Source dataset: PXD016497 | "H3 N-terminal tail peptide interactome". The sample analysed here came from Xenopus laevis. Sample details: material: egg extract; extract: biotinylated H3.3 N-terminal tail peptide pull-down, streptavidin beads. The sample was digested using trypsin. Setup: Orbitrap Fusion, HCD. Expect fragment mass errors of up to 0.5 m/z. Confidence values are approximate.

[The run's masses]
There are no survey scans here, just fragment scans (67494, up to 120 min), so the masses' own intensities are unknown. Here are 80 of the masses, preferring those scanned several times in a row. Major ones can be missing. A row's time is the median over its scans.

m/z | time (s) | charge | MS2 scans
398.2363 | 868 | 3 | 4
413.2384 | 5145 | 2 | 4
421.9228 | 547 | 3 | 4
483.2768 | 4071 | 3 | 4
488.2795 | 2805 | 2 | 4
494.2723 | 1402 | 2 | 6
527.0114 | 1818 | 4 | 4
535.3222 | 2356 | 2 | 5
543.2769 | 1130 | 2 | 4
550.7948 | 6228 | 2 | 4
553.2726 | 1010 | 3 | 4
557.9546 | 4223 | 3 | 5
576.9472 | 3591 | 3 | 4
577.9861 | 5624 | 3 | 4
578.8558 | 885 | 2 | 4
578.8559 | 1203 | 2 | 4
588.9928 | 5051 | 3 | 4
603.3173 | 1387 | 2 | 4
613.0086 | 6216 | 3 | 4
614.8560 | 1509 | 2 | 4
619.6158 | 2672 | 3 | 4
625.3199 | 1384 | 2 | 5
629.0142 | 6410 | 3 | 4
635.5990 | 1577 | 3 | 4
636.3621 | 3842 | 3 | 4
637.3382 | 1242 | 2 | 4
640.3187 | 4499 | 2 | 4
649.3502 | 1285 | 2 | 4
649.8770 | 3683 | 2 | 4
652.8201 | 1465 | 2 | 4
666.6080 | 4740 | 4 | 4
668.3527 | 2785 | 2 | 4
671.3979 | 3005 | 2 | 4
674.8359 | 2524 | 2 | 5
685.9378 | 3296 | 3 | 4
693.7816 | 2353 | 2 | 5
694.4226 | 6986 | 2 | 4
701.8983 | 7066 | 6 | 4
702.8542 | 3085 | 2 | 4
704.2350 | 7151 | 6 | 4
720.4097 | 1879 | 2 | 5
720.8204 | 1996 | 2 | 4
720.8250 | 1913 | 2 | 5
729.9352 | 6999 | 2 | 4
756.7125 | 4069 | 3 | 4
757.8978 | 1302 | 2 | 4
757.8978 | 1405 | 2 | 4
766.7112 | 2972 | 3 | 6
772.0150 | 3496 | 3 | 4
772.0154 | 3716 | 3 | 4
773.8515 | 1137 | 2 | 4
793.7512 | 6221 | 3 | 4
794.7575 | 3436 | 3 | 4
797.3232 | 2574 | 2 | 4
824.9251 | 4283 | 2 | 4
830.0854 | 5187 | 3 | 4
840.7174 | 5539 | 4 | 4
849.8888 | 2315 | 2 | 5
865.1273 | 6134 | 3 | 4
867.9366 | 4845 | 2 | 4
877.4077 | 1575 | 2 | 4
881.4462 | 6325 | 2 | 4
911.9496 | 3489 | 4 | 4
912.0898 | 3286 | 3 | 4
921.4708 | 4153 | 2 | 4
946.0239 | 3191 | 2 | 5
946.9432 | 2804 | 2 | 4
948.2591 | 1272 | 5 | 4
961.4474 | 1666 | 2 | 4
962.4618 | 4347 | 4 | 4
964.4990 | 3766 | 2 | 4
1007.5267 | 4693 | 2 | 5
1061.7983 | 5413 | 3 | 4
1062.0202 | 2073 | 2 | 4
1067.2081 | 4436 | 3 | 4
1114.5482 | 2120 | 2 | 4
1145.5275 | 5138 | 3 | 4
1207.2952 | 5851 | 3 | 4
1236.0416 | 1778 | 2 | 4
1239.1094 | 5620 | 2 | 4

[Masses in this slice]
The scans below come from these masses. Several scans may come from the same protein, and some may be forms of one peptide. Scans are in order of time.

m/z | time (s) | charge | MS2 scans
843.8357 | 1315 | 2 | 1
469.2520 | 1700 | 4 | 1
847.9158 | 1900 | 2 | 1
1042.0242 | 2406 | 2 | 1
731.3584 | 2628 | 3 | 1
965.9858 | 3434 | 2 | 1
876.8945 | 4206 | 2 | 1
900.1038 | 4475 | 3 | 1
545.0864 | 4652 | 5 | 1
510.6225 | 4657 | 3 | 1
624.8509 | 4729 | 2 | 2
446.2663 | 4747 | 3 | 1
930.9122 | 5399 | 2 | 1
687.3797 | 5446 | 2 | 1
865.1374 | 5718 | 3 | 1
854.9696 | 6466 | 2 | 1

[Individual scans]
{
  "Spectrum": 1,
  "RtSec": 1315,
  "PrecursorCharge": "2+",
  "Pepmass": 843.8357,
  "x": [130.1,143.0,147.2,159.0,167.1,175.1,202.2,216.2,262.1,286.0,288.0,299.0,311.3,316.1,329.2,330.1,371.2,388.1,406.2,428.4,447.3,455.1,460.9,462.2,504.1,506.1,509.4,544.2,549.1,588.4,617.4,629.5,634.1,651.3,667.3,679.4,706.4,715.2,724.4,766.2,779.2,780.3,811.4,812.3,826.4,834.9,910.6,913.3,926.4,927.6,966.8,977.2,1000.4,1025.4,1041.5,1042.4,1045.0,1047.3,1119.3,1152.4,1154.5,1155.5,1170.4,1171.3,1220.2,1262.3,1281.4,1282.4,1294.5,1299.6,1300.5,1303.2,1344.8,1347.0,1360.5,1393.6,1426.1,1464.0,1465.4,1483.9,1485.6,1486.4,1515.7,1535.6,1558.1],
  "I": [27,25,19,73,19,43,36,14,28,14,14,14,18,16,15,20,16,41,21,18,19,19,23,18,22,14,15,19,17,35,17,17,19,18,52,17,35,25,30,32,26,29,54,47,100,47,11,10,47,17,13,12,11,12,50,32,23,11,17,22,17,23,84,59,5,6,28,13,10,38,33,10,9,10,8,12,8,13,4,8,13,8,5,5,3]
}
Ion assignments:
* 159.0 = immonium W
* 175.1 = y1
* 202.2 = b2
* 371.2 = b3-NH3
* 388.1 = b3
* 406.2 = y8^2
* 447.3 = y4
* 667.3 = y6
* 724.4 = y7
* 811.4 = y8
* 834.9 = parent-H2O^2
* 926.4 = y9
* 927.6 = y9 isotope
* 1041.5 = y10
* 1042.4 = y10 isotope
* 1152.4 = y11-H2O
* 1170.4 = y11
* 1171.3 = y11 isotope
* 1299.6 = y12
* 1300.5 = y12 isotope
* 1485.6 = y13
* 1486.4 = y13 isotope
Potential peptides:
#1 SNWEEDDSGYGGSQR: 99%
Source protein: Pre-mRNA-splicing factor ATP-dependent RNA helicase PRP16 (dhx38.L, A0A1L8GKT5)

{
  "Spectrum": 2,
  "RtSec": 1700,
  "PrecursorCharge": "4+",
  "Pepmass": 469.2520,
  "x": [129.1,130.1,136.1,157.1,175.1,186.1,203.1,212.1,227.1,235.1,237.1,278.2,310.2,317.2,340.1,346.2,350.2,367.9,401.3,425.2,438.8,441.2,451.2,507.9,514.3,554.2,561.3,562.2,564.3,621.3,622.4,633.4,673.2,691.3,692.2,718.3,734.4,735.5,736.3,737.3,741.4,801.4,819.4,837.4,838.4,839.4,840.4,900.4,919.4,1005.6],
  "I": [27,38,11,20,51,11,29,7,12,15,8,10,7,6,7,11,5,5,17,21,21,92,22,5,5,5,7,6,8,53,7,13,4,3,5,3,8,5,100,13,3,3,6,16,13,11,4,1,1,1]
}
Ion assignments:
* 157.1 = y1-H2O
* 175.1 = y1
* 203.1 = y3^2 or b3-H2O^2
* 310.2 = b2
* 317.2 = b5^2
* 346.2 = b10-H3PO4^3
* 451.2 = b8-NH3^2 or b8-H2O^2
* 621.3 = y11^2
* 633.4 = b5
* 734.4 = b6
* 735.5 = b6 isotope
* 736.3 = b13^2
* 741.4 = y6
* 801.4 = b15-H3PO4^2
* 1005.6 = b9
Potential peptides:
#1 KT[Phospho]LPITPSSKHSLTQR: 95%
Source protein: Afadin- and alpha-actinin-binding protein B (ssx2ip-b, Q6NRX3)

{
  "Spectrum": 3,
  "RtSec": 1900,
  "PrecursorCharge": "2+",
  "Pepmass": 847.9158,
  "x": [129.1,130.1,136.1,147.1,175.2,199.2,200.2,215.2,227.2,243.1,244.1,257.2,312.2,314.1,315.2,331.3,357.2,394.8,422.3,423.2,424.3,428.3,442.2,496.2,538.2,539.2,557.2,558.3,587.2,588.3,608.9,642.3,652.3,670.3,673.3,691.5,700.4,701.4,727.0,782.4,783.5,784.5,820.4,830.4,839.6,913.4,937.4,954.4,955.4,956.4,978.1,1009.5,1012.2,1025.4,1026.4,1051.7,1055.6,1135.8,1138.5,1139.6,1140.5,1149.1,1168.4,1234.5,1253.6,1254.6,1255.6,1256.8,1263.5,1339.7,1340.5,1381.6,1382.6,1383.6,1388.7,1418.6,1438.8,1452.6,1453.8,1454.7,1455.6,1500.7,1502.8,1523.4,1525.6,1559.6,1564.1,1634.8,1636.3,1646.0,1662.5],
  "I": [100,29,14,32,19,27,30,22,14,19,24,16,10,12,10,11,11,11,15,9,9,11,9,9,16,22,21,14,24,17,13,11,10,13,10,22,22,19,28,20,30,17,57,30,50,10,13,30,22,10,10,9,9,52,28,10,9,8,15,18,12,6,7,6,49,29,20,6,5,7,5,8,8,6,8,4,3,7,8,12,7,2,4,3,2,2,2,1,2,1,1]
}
Ion assignments:
* 129.1 = y1-H2O
* 147.1 = y1
* 215.2 = a2
* 243.1 = b2
* 257.2 = y2-H2O
* 314.1 = b3
* 422.3 = y3
* 424.3 = b4-H2O
* 442.2 = b4
* 539.2 = b5-H2O
* 557.2 = b5
* 642.3 = a6
* 652.3 = b6-H2O
* 670.3 = b6
* 691.5 = y13^2
* 727.0 = y14^2
* 782.4 = y7
* 783.5 = y15^2
* 913.4 = b9
* 937.4 = y9-NH3
* 954.4 = y9
* 955.4 = y9 isotope
* 1025.4 = y10
* 1026.4 = y10 isotope
* 1138.5 = y11
* 1253.6 = y12
* 1254.6 = y12 isotope
* 1381.6 = y13
* 1382.6 = y13 isotope
* 1452.6 = y14
Potential peptides:
#1 ELAKDIAGDTSGDFQK: 99%
Source protein: a variant or close relative of Annexin (anxa1.L, A0A8J0TTD3)

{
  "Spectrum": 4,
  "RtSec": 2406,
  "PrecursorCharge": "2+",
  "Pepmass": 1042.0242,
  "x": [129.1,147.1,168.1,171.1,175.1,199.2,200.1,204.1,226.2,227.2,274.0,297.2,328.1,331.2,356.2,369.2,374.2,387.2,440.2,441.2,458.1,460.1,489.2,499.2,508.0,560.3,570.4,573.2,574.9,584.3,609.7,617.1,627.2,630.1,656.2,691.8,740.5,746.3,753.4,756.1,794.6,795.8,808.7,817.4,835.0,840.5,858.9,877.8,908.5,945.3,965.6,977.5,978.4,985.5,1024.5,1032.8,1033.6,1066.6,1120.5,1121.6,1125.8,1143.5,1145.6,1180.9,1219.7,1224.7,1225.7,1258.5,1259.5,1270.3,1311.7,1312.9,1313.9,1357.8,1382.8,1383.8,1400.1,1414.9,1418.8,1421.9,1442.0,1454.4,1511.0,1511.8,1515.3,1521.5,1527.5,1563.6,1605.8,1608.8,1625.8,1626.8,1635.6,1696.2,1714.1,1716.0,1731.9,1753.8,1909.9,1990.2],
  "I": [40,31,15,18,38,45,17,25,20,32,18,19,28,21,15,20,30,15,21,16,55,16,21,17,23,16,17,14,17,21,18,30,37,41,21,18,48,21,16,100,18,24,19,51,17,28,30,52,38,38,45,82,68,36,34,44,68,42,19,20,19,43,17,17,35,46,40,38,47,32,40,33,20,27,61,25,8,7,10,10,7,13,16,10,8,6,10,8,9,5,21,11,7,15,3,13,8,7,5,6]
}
Ion assignments:
* 175.1 = y1
* 369.2 = b4-H2O
* 387.2 = b4
* 440.2 = b5-H2O
* 458.1 = b5
* 573.2 = b6
* 584.3 = y12^2
* 630.1 = b7
* 656.2 = y14^2
* 691.8 = y15^2
* 740.5 = y7
* 756.1 = y17^2
* 877.8 = y20^2
* 908.5 = y9
* 965.6 = y10
* 985.5 = y22^2
* 1032.8 = parent-H2O^2
* 1066.6 = y11
* 1224.7 = y13
* 1225.7 = y13 isotope
* 1311.7 = y14
* 1312.9 = y14 isotope
* 1382.8 = y15
* 1383.8 = y15 isotope
* 1608.8 = y18-NH3
* 1625.8 = y18
* 1626.8 = y18 isotope
* 1753.8 = y20
Potential peptides:
#1 [Acetyl]-AESGADGAASGTTGPAPGKGLIR: 99%
Source protein: Ubiquilin-4 (XDRP1, Q6GN89)

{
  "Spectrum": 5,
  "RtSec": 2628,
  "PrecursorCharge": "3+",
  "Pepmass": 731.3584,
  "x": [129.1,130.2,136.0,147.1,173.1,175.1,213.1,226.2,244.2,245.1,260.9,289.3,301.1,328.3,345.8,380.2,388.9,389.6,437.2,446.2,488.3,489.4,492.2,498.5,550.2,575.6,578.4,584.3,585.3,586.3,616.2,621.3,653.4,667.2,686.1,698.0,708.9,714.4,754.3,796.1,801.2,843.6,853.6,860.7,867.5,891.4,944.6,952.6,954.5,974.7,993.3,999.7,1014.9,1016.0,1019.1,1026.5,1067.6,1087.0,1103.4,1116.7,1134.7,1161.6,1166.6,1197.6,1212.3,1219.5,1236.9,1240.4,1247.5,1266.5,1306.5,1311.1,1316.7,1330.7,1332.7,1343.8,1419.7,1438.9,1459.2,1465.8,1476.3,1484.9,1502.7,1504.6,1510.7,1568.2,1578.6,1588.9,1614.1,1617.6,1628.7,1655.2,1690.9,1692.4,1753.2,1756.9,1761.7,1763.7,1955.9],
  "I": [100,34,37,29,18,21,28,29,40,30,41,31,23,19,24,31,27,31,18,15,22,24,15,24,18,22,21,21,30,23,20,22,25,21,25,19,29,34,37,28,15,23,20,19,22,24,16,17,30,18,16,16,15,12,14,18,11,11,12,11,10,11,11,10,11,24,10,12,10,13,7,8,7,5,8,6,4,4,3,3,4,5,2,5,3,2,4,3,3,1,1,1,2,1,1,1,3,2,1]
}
Ion assignments: none made
Potential peptides: no confident match

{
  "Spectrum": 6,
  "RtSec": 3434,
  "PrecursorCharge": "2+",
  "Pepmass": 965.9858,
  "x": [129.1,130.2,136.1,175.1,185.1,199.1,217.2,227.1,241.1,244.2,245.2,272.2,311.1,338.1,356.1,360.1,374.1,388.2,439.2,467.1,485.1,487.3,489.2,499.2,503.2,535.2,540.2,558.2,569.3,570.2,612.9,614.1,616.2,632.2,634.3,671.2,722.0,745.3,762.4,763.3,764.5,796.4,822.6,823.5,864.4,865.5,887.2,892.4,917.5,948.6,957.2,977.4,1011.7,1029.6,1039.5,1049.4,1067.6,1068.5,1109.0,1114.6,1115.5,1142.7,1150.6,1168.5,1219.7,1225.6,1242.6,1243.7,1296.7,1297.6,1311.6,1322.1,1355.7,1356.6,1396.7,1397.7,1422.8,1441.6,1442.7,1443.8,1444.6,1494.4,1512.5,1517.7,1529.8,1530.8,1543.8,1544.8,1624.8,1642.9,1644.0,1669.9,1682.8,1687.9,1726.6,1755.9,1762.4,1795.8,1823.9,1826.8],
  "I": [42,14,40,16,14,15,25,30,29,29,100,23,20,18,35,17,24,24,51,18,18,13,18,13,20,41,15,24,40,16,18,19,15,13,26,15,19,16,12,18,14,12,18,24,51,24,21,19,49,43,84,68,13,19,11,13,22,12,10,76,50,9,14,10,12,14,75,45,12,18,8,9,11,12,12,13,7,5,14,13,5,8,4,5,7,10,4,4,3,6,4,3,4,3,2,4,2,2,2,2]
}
Ion assignments:
* 175.1 = y1
* 374.1 = a4
* 388.2 = y3
* 489.2 = b5 or y8^2
* 535.2 = y4
* 558.2 = b6-H2O
* 612.9 = y10-H2O^2
* 634.3 = y5
* 671.2 = b7-H2O
* 722.0 = y12^2
* 745.3 = y6-H2O
* 763.3 = y6
* 822.6 = y14^2
* 864.4 = y7
* 865.5 = y7 isotope
* 887.2 = y15^2
* 957.2 = parent-H2O^2
* 977.4 = y8
* 1039.5 = a10
* 1049.4 = b10-H2O
* 1067.6 = b10
* 1068.5 = b10 isotope
* 1114.6 = y9
* 1115.5 = y9 isotope
* 1168.5 = b11
* 1225.6 = y10-NH3
* 1242.6 = y10
* 1243.7 = y10 isotope
* 1297.6 = b12
* 1355.7 = y11
* 1356.6 = y11 isotope
* 1396.7 = b13
* 1442.7 = y12
* 1443.8 = y12 isotope
* 1529.8 = y13
* 1543.8 = b14
* 1544.8 = b14 isotope
* 1624.8 = b15-H2O
* 1642.9 = b15
* 1644.0 = b15 isotope
* 1755.9 = y15-NH3
Potential peptides:
#1 ASENSSIQHLTEVFVNR: 99%
Source protein: Cytoplasmic tRNA 2-thiolation protein 2-A (ctu2-a, Q08B12) (or a close relative)

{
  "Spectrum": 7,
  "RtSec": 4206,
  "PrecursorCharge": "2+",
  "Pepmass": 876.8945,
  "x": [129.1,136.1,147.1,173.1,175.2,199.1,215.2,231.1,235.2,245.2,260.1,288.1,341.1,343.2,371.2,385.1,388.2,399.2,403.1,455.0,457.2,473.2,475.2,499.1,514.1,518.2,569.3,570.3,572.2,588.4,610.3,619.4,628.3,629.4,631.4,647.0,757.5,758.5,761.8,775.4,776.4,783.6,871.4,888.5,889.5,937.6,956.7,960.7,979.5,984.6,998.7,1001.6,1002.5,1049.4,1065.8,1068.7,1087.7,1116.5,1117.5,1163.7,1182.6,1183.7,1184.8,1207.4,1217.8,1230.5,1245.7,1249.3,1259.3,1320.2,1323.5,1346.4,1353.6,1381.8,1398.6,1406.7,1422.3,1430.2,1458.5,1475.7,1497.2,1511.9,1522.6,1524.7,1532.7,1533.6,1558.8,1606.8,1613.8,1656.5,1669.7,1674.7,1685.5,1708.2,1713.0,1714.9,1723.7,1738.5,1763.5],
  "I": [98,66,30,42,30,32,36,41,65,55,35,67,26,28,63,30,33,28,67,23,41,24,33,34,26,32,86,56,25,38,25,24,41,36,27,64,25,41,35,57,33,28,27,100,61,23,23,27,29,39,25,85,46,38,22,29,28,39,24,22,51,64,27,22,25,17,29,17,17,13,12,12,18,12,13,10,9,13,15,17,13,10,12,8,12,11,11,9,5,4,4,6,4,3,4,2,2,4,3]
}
Ion assignments:
* 343.2 = a3
* 371.2 = b3
* 499.1 = b4
* 610.3 = b5-H2O
* 628.3 = b5
* 775.4 = b6
* 776.4 = b6 isotope
* 871.4 = b7-NH3
* 888.5 = b7
* 889.5 = b7 isotope
* 1001.6 = b8
* 1002.5 = b8 isotope
* 1116.5 = b9
* 1117.5 = b9 isotope
* 1245.7 = b10
* 1475.7 = b12
* 1532.7 = b13
* 1533.6 = b13 isotope
Potential peptides:
#1 KEIQEFLLDEDDGDS: 99%
Source protein: Cytoplasmic tRNA 2-thiolation protein 2-A (ctu2-a, Q08B12)

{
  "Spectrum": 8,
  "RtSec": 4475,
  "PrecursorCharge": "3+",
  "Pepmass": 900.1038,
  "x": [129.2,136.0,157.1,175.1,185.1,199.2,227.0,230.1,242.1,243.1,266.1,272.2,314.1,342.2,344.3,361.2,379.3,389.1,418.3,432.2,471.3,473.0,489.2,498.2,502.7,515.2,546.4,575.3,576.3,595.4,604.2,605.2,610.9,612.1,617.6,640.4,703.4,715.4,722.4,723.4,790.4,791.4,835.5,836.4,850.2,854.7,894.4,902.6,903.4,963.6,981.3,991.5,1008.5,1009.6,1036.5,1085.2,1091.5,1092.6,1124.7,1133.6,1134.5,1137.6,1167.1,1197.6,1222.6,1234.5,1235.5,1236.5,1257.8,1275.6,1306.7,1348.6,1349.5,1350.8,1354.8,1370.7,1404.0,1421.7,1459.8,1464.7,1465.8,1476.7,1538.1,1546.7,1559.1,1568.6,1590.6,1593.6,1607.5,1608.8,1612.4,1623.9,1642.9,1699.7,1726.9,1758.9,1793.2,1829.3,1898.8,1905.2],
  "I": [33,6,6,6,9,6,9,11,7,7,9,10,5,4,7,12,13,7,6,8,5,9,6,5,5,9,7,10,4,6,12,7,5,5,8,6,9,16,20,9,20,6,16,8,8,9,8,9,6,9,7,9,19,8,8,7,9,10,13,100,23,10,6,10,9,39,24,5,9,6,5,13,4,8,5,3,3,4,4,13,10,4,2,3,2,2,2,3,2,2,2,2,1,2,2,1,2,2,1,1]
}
Ion assignments:
* 157.1 = y1-H2O
* 175.1 = y1
* 266.1 = b2
* 272.2 = y2
* 361.2 = b3-H2O
* 379.3 = b3
* 418.3 = b7^2
* 546.4 = b9^2
* 575.3 = b5
* 576.3 = b5 isotope
* 604.2 = y5
* 617.6 = y11^2
* 703.4 = y6
* 722.4 = b6
* 723.4 = b6 isotope
* 790.4 = y7
* 791.4 = y7 isotope
* 835.5 = b7
* 836.4 = b7 isotope
* 894.4 = parent-H2O^3
* 963.6 = b8
* 1008.5 = y9
* 1009.6 = y9 isotope
* 1091.5 = b9
* 1137.6 = y10
* 1222.6 = b10
* 1234.5 = y11
* 1235.5 = y11 isotope
* 1348.6 = y12
* 1349.5 = y12 isotope
* 1350.8 = b11
* 1464.7 = b12
* 1465.8 = b12 isotope
* 1476.7 = y13
Potential peptides:
#1 HQLPVFLQQMQNPESMSVMSNPR: 99%
Source protein: Ubiquilin-4 (XDRP1, Q6GN89)

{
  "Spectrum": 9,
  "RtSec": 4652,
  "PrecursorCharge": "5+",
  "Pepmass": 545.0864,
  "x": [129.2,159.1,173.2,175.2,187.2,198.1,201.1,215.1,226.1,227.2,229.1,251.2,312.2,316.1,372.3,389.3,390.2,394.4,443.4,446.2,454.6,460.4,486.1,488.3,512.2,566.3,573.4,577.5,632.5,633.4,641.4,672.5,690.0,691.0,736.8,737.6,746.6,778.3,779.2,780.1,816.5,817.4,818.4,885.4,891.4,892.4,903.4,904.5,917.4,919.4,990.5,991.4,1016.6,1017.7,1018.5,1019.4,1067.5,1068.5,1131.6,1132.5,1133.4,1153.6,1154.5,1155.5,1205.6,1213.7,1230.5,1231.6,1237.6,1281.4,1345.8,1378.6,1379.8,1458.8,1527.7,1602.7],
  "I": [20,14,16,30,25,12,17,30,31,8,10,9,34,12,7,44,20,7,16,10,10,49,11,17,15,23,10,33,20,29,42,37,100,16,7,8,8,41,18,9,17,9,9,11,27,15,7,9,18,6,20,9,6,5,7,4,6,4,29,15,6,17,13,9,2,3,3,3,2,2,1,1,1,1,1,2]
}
Ion assignments:
* 175.2 = y1
* 187.2 = a2
* 215.1 = b2
* 312.2 = y2
* 446.2 = y7^2
* 460.4 = y11^3
* 512.2 = y4
* 566.3 = b10^2
* 577.5 = y9^2
* 641.4 = y5
* 672.5 = b12^2
* 690.0 = y11^2
* 737.6 = y12-H2O^2 or b19^3
* 746.6 = y12^2
* 778.3 = y6
* 779.2 = y6 isotope
* 816.5 = b7
* 817.4 = b7 isotope
* 885.4 = b8-H2O
* 891.4 = y7
* 892.4 = y7 isotope
* 903.4 = b8
* 990.5 = y8
* 991.4 = y8 isotope
* 1016.6 = b9
* 1131.6 = b10
* 1132.5 = b10 isotope
* 1153.6 = y9
* 1154.5 = y9 isotope
* 1205.6 = b21^2
* 1213.7 = b11-NH3
* 1230.5 = b11
* 1378.6 = y11
* 1379.8 = y11 isotope
Potential peptides:
#1 LTVKDMQSLDVLPQYVLHEAEHR: 99%
Source protein: Cytoplasmic tRNA 2-thiolation protein 2-A (ctu2-a, Q08B12)

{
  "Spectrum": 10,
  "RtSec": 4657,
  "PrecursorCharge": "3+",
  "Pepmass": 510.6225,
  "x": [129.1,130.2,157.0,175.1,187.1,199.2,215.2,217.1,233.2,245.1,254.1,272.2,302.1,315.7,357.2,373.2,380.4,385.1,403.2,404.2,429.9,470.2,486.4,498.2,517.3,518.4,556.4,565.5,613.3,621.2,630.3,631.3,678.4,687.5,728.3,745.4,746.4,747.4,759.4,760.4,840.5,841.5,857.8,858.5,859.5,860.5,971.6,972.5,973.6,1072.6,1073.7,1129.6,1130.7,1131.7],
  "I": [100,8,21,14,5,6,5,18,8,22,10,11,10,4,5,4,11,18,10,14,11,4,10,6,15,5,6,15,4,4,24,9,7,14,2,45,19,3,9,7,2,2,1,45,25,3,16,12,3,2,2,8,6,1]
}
Ion assignments:
* 129.1 = a2
* 157.0 = b2
* 175.1 = y1
* 254.1 = b3-H2O
* 272.2 = b3
* 315.7 = y5^2
* 404.2 = y3
* 429.9 = y7^2
* 486.4 = y8^2
* 498.2 = b10-H2O^2
* 517.3 = y4
* 518.4 = y4 isotope
* 556.4 = y10-H2O^2
* 565.5 = y10^2
* 613.3 = y5-NH3
* 630.3 = y11^2 or y5
* 687.5 = y12^2
* 745.4 = y6
* 746.4 = y6 isotope
* 840.5 = y7-H2O
* 841.5 = y7-NH3
* 858.5 = y7
* 859.5 = y7 isotope
* 971.6 = y8
* 972.5 = y8 isotope
* 1072.6 = y9
* 1073.7 = y9 isotope
* 1129.6 = y10
* 1130.7 = y10 isotope
Potential peptides:
#1 GVDEGTIIDILTKR: 99%
Source protein: Annexin (anxa1.L, A0A8J0TTD3)

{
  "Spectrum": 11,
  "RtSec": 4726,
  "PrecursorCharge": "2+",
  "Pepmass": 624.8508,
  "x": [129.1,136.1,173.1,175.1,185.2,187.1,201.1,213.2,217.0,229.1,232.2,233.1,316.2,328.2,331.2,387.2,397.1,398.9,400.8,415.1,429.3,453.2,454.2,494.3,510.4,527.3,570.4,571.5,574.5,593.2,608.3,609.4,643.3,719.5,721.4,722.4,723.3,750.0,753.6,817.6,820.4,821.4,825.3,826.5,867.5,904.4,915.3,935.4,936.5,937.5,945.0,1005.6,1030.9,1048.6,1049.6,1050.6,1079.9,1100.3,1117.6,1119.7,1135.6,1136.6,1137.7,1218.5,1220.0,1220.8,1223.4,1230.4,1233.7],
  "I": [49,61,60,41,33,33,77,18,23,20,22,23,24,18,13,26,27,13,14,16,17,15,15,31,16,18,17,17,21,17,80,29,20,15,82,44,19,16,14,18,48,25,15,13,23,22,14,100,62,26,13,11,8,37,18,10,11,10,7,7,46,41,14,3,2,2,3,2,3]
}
Ion assignments:
* 136.1 = immonium Y
* 173.1 = a2
* 175.1 = y1
* 201.1 = b2
* 232.2 = y2
* 331.2 = y3
* 429.3 = b4
* 494.3 = y4
* 608.3 = y5
* 609.4 = y5 isotope
* 721.4 = y6
* 722.4 = y6 isotope
* 820.4 = y7
* 821.4 = y7 isotope
* 935.4 = y8
* 936.5 = y8 isotope
* 1048.6 = y9
* 1049.6 = y9 isotope
* 1117.6 = y10-H2O
* 1135.6 = y10
* 1136.6 = y10 isotope
Potential peptides:
#1 ISIDVLNYVGR: 99%
Source protein: Afadin- and alpha-actinin-binding protein B (ssx2ip-b, Q6NRX3) (or a close relative)

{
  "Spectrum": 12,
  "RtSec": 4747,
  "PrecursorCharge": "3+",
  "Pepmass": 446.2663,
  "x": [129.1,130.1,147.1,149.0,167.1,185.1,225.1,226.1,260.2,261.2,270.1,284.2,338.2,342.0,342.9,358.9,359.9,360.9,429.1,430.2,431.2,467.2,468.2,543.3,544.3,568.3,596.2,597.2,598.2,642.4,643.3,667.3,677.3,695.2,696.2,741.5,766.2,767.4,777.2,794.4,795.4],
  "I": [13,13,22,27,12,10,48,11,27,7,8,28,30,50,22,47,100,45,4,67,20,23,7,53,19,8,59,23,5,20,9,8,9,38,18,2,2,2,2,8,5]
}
Ion assignments:
* 129.1 = y1-H2O
* 130.1 = y1-NH3
* 147.1 = y1
* 225.1 = b2
* 260.2 = y2
* 338.2 = b3
* 430.2 = y4
* 431.2 = y4 isotope
* 467.2 = b4
* 468.2 = b4 isotope
* 543.3 = y5
* 544.3 = y5 isotope
* 596.2 = b5
* 597.2 = b5 isotope
* 642.4 = y6
* 643.3 = y6 isotope
* 667.3 = a6
* 677.3 = b6-H2O
* 695.2 = b6
* 696.2 = b6 isotope
* 741.5 = y7
* 794.4 = b7
* 795.4 = b7 isotope
Potential peptides:
#1 SHLEEVVLGLLK: 99%
Source protein: Annexin (anxa1.L, A0A8J0TTD3)

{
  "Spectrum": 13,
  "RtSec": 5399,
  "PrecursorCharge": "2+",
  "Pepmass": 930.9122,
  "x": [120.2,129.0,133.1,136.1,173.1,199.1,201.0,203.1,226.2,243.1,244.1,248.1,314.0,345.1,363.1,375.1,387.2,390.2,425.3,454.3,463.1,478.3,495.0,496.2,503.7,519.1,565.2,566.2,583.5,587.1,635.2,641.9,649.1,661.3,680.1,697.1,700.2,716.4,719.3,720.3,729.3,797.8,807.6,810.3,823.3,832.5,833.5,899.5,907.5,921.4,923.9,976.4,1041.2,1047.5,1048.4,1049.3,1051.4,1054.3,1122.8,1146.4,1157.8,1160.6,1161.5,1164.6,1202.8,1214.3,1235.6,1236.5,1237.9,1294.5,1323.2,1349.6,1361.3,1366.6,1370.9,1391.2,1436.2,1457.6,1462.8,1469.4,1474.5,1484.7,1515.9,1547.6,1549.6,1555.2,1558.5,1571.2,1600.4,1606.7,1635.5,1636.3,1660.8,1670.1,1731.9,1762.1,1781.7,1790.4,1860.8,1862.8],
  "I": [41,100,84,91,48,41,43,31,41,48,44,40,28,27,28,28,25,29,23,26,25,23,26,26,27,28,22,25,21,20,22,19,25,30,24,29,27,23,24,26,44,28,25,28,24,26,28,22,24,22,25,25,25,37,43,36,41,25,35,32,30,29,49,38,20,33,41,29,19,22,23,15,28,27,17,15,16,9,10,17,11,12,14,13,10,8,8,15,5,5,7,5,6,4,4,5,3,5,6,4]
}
Ion assignments:
* 133.1 = y1
* 136.1 = immonium Y
* 248.1 = y2
* 375.1 = y4-NH3
* 495.0 = y5
* 680.1 = y7-NH3
* 697.1 = y7
* 810.3 = y8
* 1051.4 = b9
* 1164.6 = b10
* 1235.6 = b11
* 1236.5 = b11 isotope
* 1349.6 = b12-NH3
* 1366.6 = b12
Potential peptides:
#1 LKGDYETIMLAMCGSDN: 98%
Source protein: Annexin (anxa1.L, A0A8J0TTD3)

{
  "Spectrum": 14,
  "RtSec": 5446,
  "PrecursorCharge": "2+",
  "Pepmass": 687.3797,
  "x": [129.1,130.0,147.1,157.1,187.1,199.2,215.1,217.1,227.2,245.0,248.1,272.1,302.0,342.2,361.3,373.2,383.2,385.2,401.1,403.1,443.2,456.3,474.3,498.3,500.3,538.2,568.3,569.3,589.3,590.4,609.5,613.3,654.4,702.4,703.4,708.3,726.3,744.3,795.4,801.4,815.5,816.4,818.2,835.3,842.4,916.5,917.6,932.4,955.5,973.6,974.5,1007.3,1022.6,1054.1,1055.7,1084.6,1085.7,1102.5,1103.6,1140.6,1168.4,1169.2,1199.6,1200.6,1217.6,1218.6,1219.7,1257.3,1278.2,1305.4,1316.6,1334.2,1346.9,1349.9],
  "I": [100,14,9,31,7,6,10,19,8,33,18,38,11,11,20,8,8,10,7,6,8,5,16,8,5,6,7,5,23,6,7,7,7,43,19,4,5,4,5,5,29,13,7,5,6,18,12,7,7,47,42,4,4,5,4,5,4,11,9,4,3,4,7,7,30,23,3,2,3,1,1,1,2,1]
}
Relative to scan 10, this peptide measures about 156.10 Da lighter. Shared peaks include that scan's b2 and b3. Shifted by that mass: scan 10's y3 to 248.1 (y2 here), y4 to 361.3 (y3 here), y6 to 589.3 (y5 here), y7 to 702.4 (y6 here), y8 to 815.5 (y7 here).
Ion assignments:
* 129.1 = a2
* 147.1 = y1
* 157.1 = b2
* 248.1 = y2
* 272.1 = b3
* 361.3 = y3
* 373.2 = a4
* 383.2 = b4-H2O
* 401.1 = b4
* 456.3 = y4-H2O
* 474.3 = y4
* 589.3 = y5
* 590.4 = y5 isotope
* 609.5 = y11^2
* 654.4 = b7-H2O
* 702.4 = y6
* 703.4 = y6 isotope
* 815.5 = y7
* 816.4 = y7 isotope
* 916.5 = y8
* 917.6 = y8 isotope
* 955.5 = y9-H2O
* 973.6 = y9
* 1084.6 = y10-H2O
* 1085.7 = y10-H2O isotope
* 1102.5 = y10
* 1103.6 = y10 isotope
* 1217.6 = y11
* 1218.6 = y11 isotope
* 1316.6 = y12
Potential peptides:
#1 GVDEGTIIDILTK: 99%
Source protein: Annexin (anxa1.L, A0A8J0TTD3)

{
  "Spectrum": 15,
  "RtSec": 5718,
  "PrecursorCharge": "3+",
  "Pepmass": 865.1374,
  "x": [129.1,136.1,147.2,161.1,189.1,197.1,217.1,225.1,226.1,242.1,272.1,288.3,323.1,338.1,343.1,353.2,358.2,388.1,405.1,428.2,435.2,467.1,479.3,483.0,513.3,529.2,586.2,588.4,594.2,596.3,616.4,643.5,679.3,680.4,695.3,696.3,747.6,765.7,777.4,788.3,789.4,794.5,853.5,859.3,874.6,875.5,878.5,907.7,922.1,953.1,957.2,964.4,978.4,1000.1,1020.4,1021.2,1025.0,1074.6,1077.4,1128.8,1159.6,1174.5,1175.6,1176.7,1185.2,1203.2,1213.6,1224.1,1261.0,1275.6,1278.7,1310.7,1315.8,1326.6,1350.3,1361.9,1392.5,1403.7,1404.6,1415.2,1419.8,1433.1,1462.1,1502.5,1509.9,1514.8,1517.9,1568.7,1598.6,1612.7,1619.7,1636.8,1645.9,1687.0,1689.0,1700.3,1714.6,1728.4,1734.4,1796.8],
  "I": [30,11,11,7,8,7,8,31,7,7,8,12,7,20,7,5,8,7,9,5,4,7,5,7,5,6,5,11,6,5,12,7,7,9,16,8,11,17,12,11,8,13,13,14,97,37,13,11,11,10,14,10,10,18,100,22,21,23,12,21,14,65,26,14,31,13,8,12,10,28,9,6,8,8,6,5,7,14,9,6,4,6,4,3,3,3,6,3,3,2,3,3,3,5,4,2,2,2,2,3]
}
Against scan 12, the neutral mass is about 1256.61 Da heavier. Recurring here: scan 12's b2, b3, b4, b5 and b6. Moved by the same mass: scan 12's y1 to 1403.7 (y12 here), y4 to 1687.0 (y15 here).
Ion assignments:
* 197.1 = a2
* 225.1 = b2
* 288.3 = y2
* 338.1 = b3
* 467.1 = b4
* 596.3 = b5
* 616.4 = y5
* 695.3 = b6
* 696.3 = b6 isotope
* 777.4 = b7-NH3
* 794.5 = b7 or b15^2
* 859.3 = parent-H2O^3
* 878.5 = y7
* 964.4 = b9
* 1000.1 = y18^2
* 1025.0 = b19^2
* 1077.4 = y9
* 1128.8 = y20^2
* 1174.5 = y10
* 1175.6 = y10 isotope
* 1185.2 = y21^2
* 1275.6 = y11
* 1403.7 = y12
* 1404.6 = y12 isotope
* 1419.8 = b13
* 1687.0 = y15
Potential peptides:
#1 SHLEEVVLGLLKTPAQFDAQELR: 99%
Source protein: a variant or close relative of Annexin (anxa1.L, A0A8J0TTD3)

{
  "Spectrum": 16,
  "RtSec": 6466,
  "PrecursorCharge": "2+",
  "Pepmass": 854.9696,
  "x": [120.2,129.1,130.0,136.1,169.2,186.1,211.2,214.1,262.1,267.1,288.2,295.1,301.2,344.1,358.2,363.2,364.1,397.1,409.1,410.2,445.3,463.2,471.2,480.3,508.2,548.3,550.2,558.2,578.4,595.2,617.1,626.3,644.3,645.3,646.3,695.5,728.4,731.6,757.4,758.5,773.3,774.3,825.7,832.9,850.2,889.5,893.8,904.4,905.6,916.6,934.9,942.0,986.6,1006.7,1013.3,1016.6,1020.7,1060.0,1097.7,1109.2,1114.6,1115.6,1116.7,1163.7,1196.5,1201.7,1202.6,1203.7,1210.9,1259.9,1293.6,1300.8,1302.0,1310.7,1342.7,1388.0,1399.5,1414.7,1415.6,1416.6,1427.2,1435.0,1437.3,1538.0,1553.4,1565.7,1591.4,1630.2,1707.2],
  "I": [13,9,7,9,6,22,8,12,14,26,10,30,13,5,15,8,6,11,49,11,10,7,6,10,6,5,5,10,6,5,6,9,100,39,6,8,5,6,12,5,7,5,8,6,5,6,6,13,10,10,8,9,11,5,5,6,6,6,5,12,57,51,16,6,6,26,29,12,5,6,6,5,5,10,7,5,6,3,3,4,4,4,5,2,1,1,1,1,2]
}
Ion assignments:
* 129.1 = y1-H2O
* 267.1 = a2
* 295.1 = b2
* 363.2 = y3
* 409.1 = b3
* 410.2 = b3 isotope
* 480.3 = a4
* 508.2 = b4
* 595.2 = b5
* 626.3 = y6-H2O
* 644.3 = y6
* 645.3 = y6 isotope
* 757.4 = y7
* 758.5 = y7 isotope
* 904.4 = y8
* 1114.6 = y10
* 1115.6 = y10 isotope
* 1201.7 = y11
* 1300.8 = y12
* 1414.7 = y13
* 1415.6 = y13 isotope
Potential peptides:
#1 FFNVSPIFIPALDTK: 98%
Source protein: Cytoplasmic tRNA 2-thiolation protein 2-A (ctu2-a, Q08B12)

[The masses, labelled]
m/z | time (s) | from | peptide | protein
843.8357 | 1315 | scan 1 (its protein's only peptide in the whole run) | SNWEEDDSGYGGSQR | dhx38.L (rests on one peptide)
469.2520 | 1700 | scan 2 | KT[Phospho]LPITPSSKHSLTQR | ssx2ip-b
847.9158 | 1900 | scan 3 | ELAKDIAGDTSGDFQK | a variant or close relative of anxa1.L
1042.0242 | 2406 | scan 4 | [Acetyl]-AESGADGAASGTTGPAPGKGLIR | XDRP1
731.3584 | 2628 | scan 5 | unknown | -
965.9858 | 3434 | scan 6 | ASENSSIQHLTEVFVNR | ctu2-a (or a close relative)
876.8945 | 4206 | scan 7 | KEIQEFLLDEDDGDS | ctu2-a
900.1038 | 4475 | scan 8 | HQLPVFLQQMQNPESMSVMSNPR | XDRP1
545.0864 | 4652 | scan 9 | LTVKDMQSLDVLPQYVLHEAEHR | ctu2-a
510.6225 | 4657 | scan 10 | GVDEGTIIDILTKR | anxa1.L
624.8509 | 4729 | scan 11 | ISIDVLNYVGR | ssx2ip-b (or a close relative)
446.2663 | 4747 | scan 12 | SHLEEVVLGLLK | anxa1.L
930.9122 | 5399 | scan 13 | LKGDYETIMLAMCGSDN | anxa1.L
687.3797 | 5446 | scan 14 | GVDEGTIIDILTK | anxa1.L
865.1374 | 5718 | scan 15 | SHLEEVVLGLLKTPAQFDAQELR | a variant or close relative of anxa1.L
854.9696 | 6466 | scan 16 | FFNVSPIFIPALDTK | ctu2-a

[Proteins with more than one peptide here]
- Scans 2 and 11: 2 peptides of Afadin- and alpha-actinin-binding protein B (ssx2ip-b, Q6NRX3). These scans cover residues 215-225 and 513-528 of its 545 residues. 1 of the peptides could also come from a close relative.
- Scans 3, 10, 12, 13, 14 and 15: 6 peptides of Annexin (anxa1.L, A0A8J0TTD3) or of its close relatives.
- Scans 4 and 8: 2 peptides of Ubiquilin-4 (XDRP1, Q6GN89). These scans cover residues 2-24 and 443-465 of its 600 residues.
- Scans 6, 7, 9 and 16: 4 peptides of Cytoplasmic tRNA 2-thiolation protein 2-A (ctu2-a, Q08B12). These scans cover residues 320-351, 468-490 and 498-512 of its 512 residues. 1 of the peptides could also come from a close relative.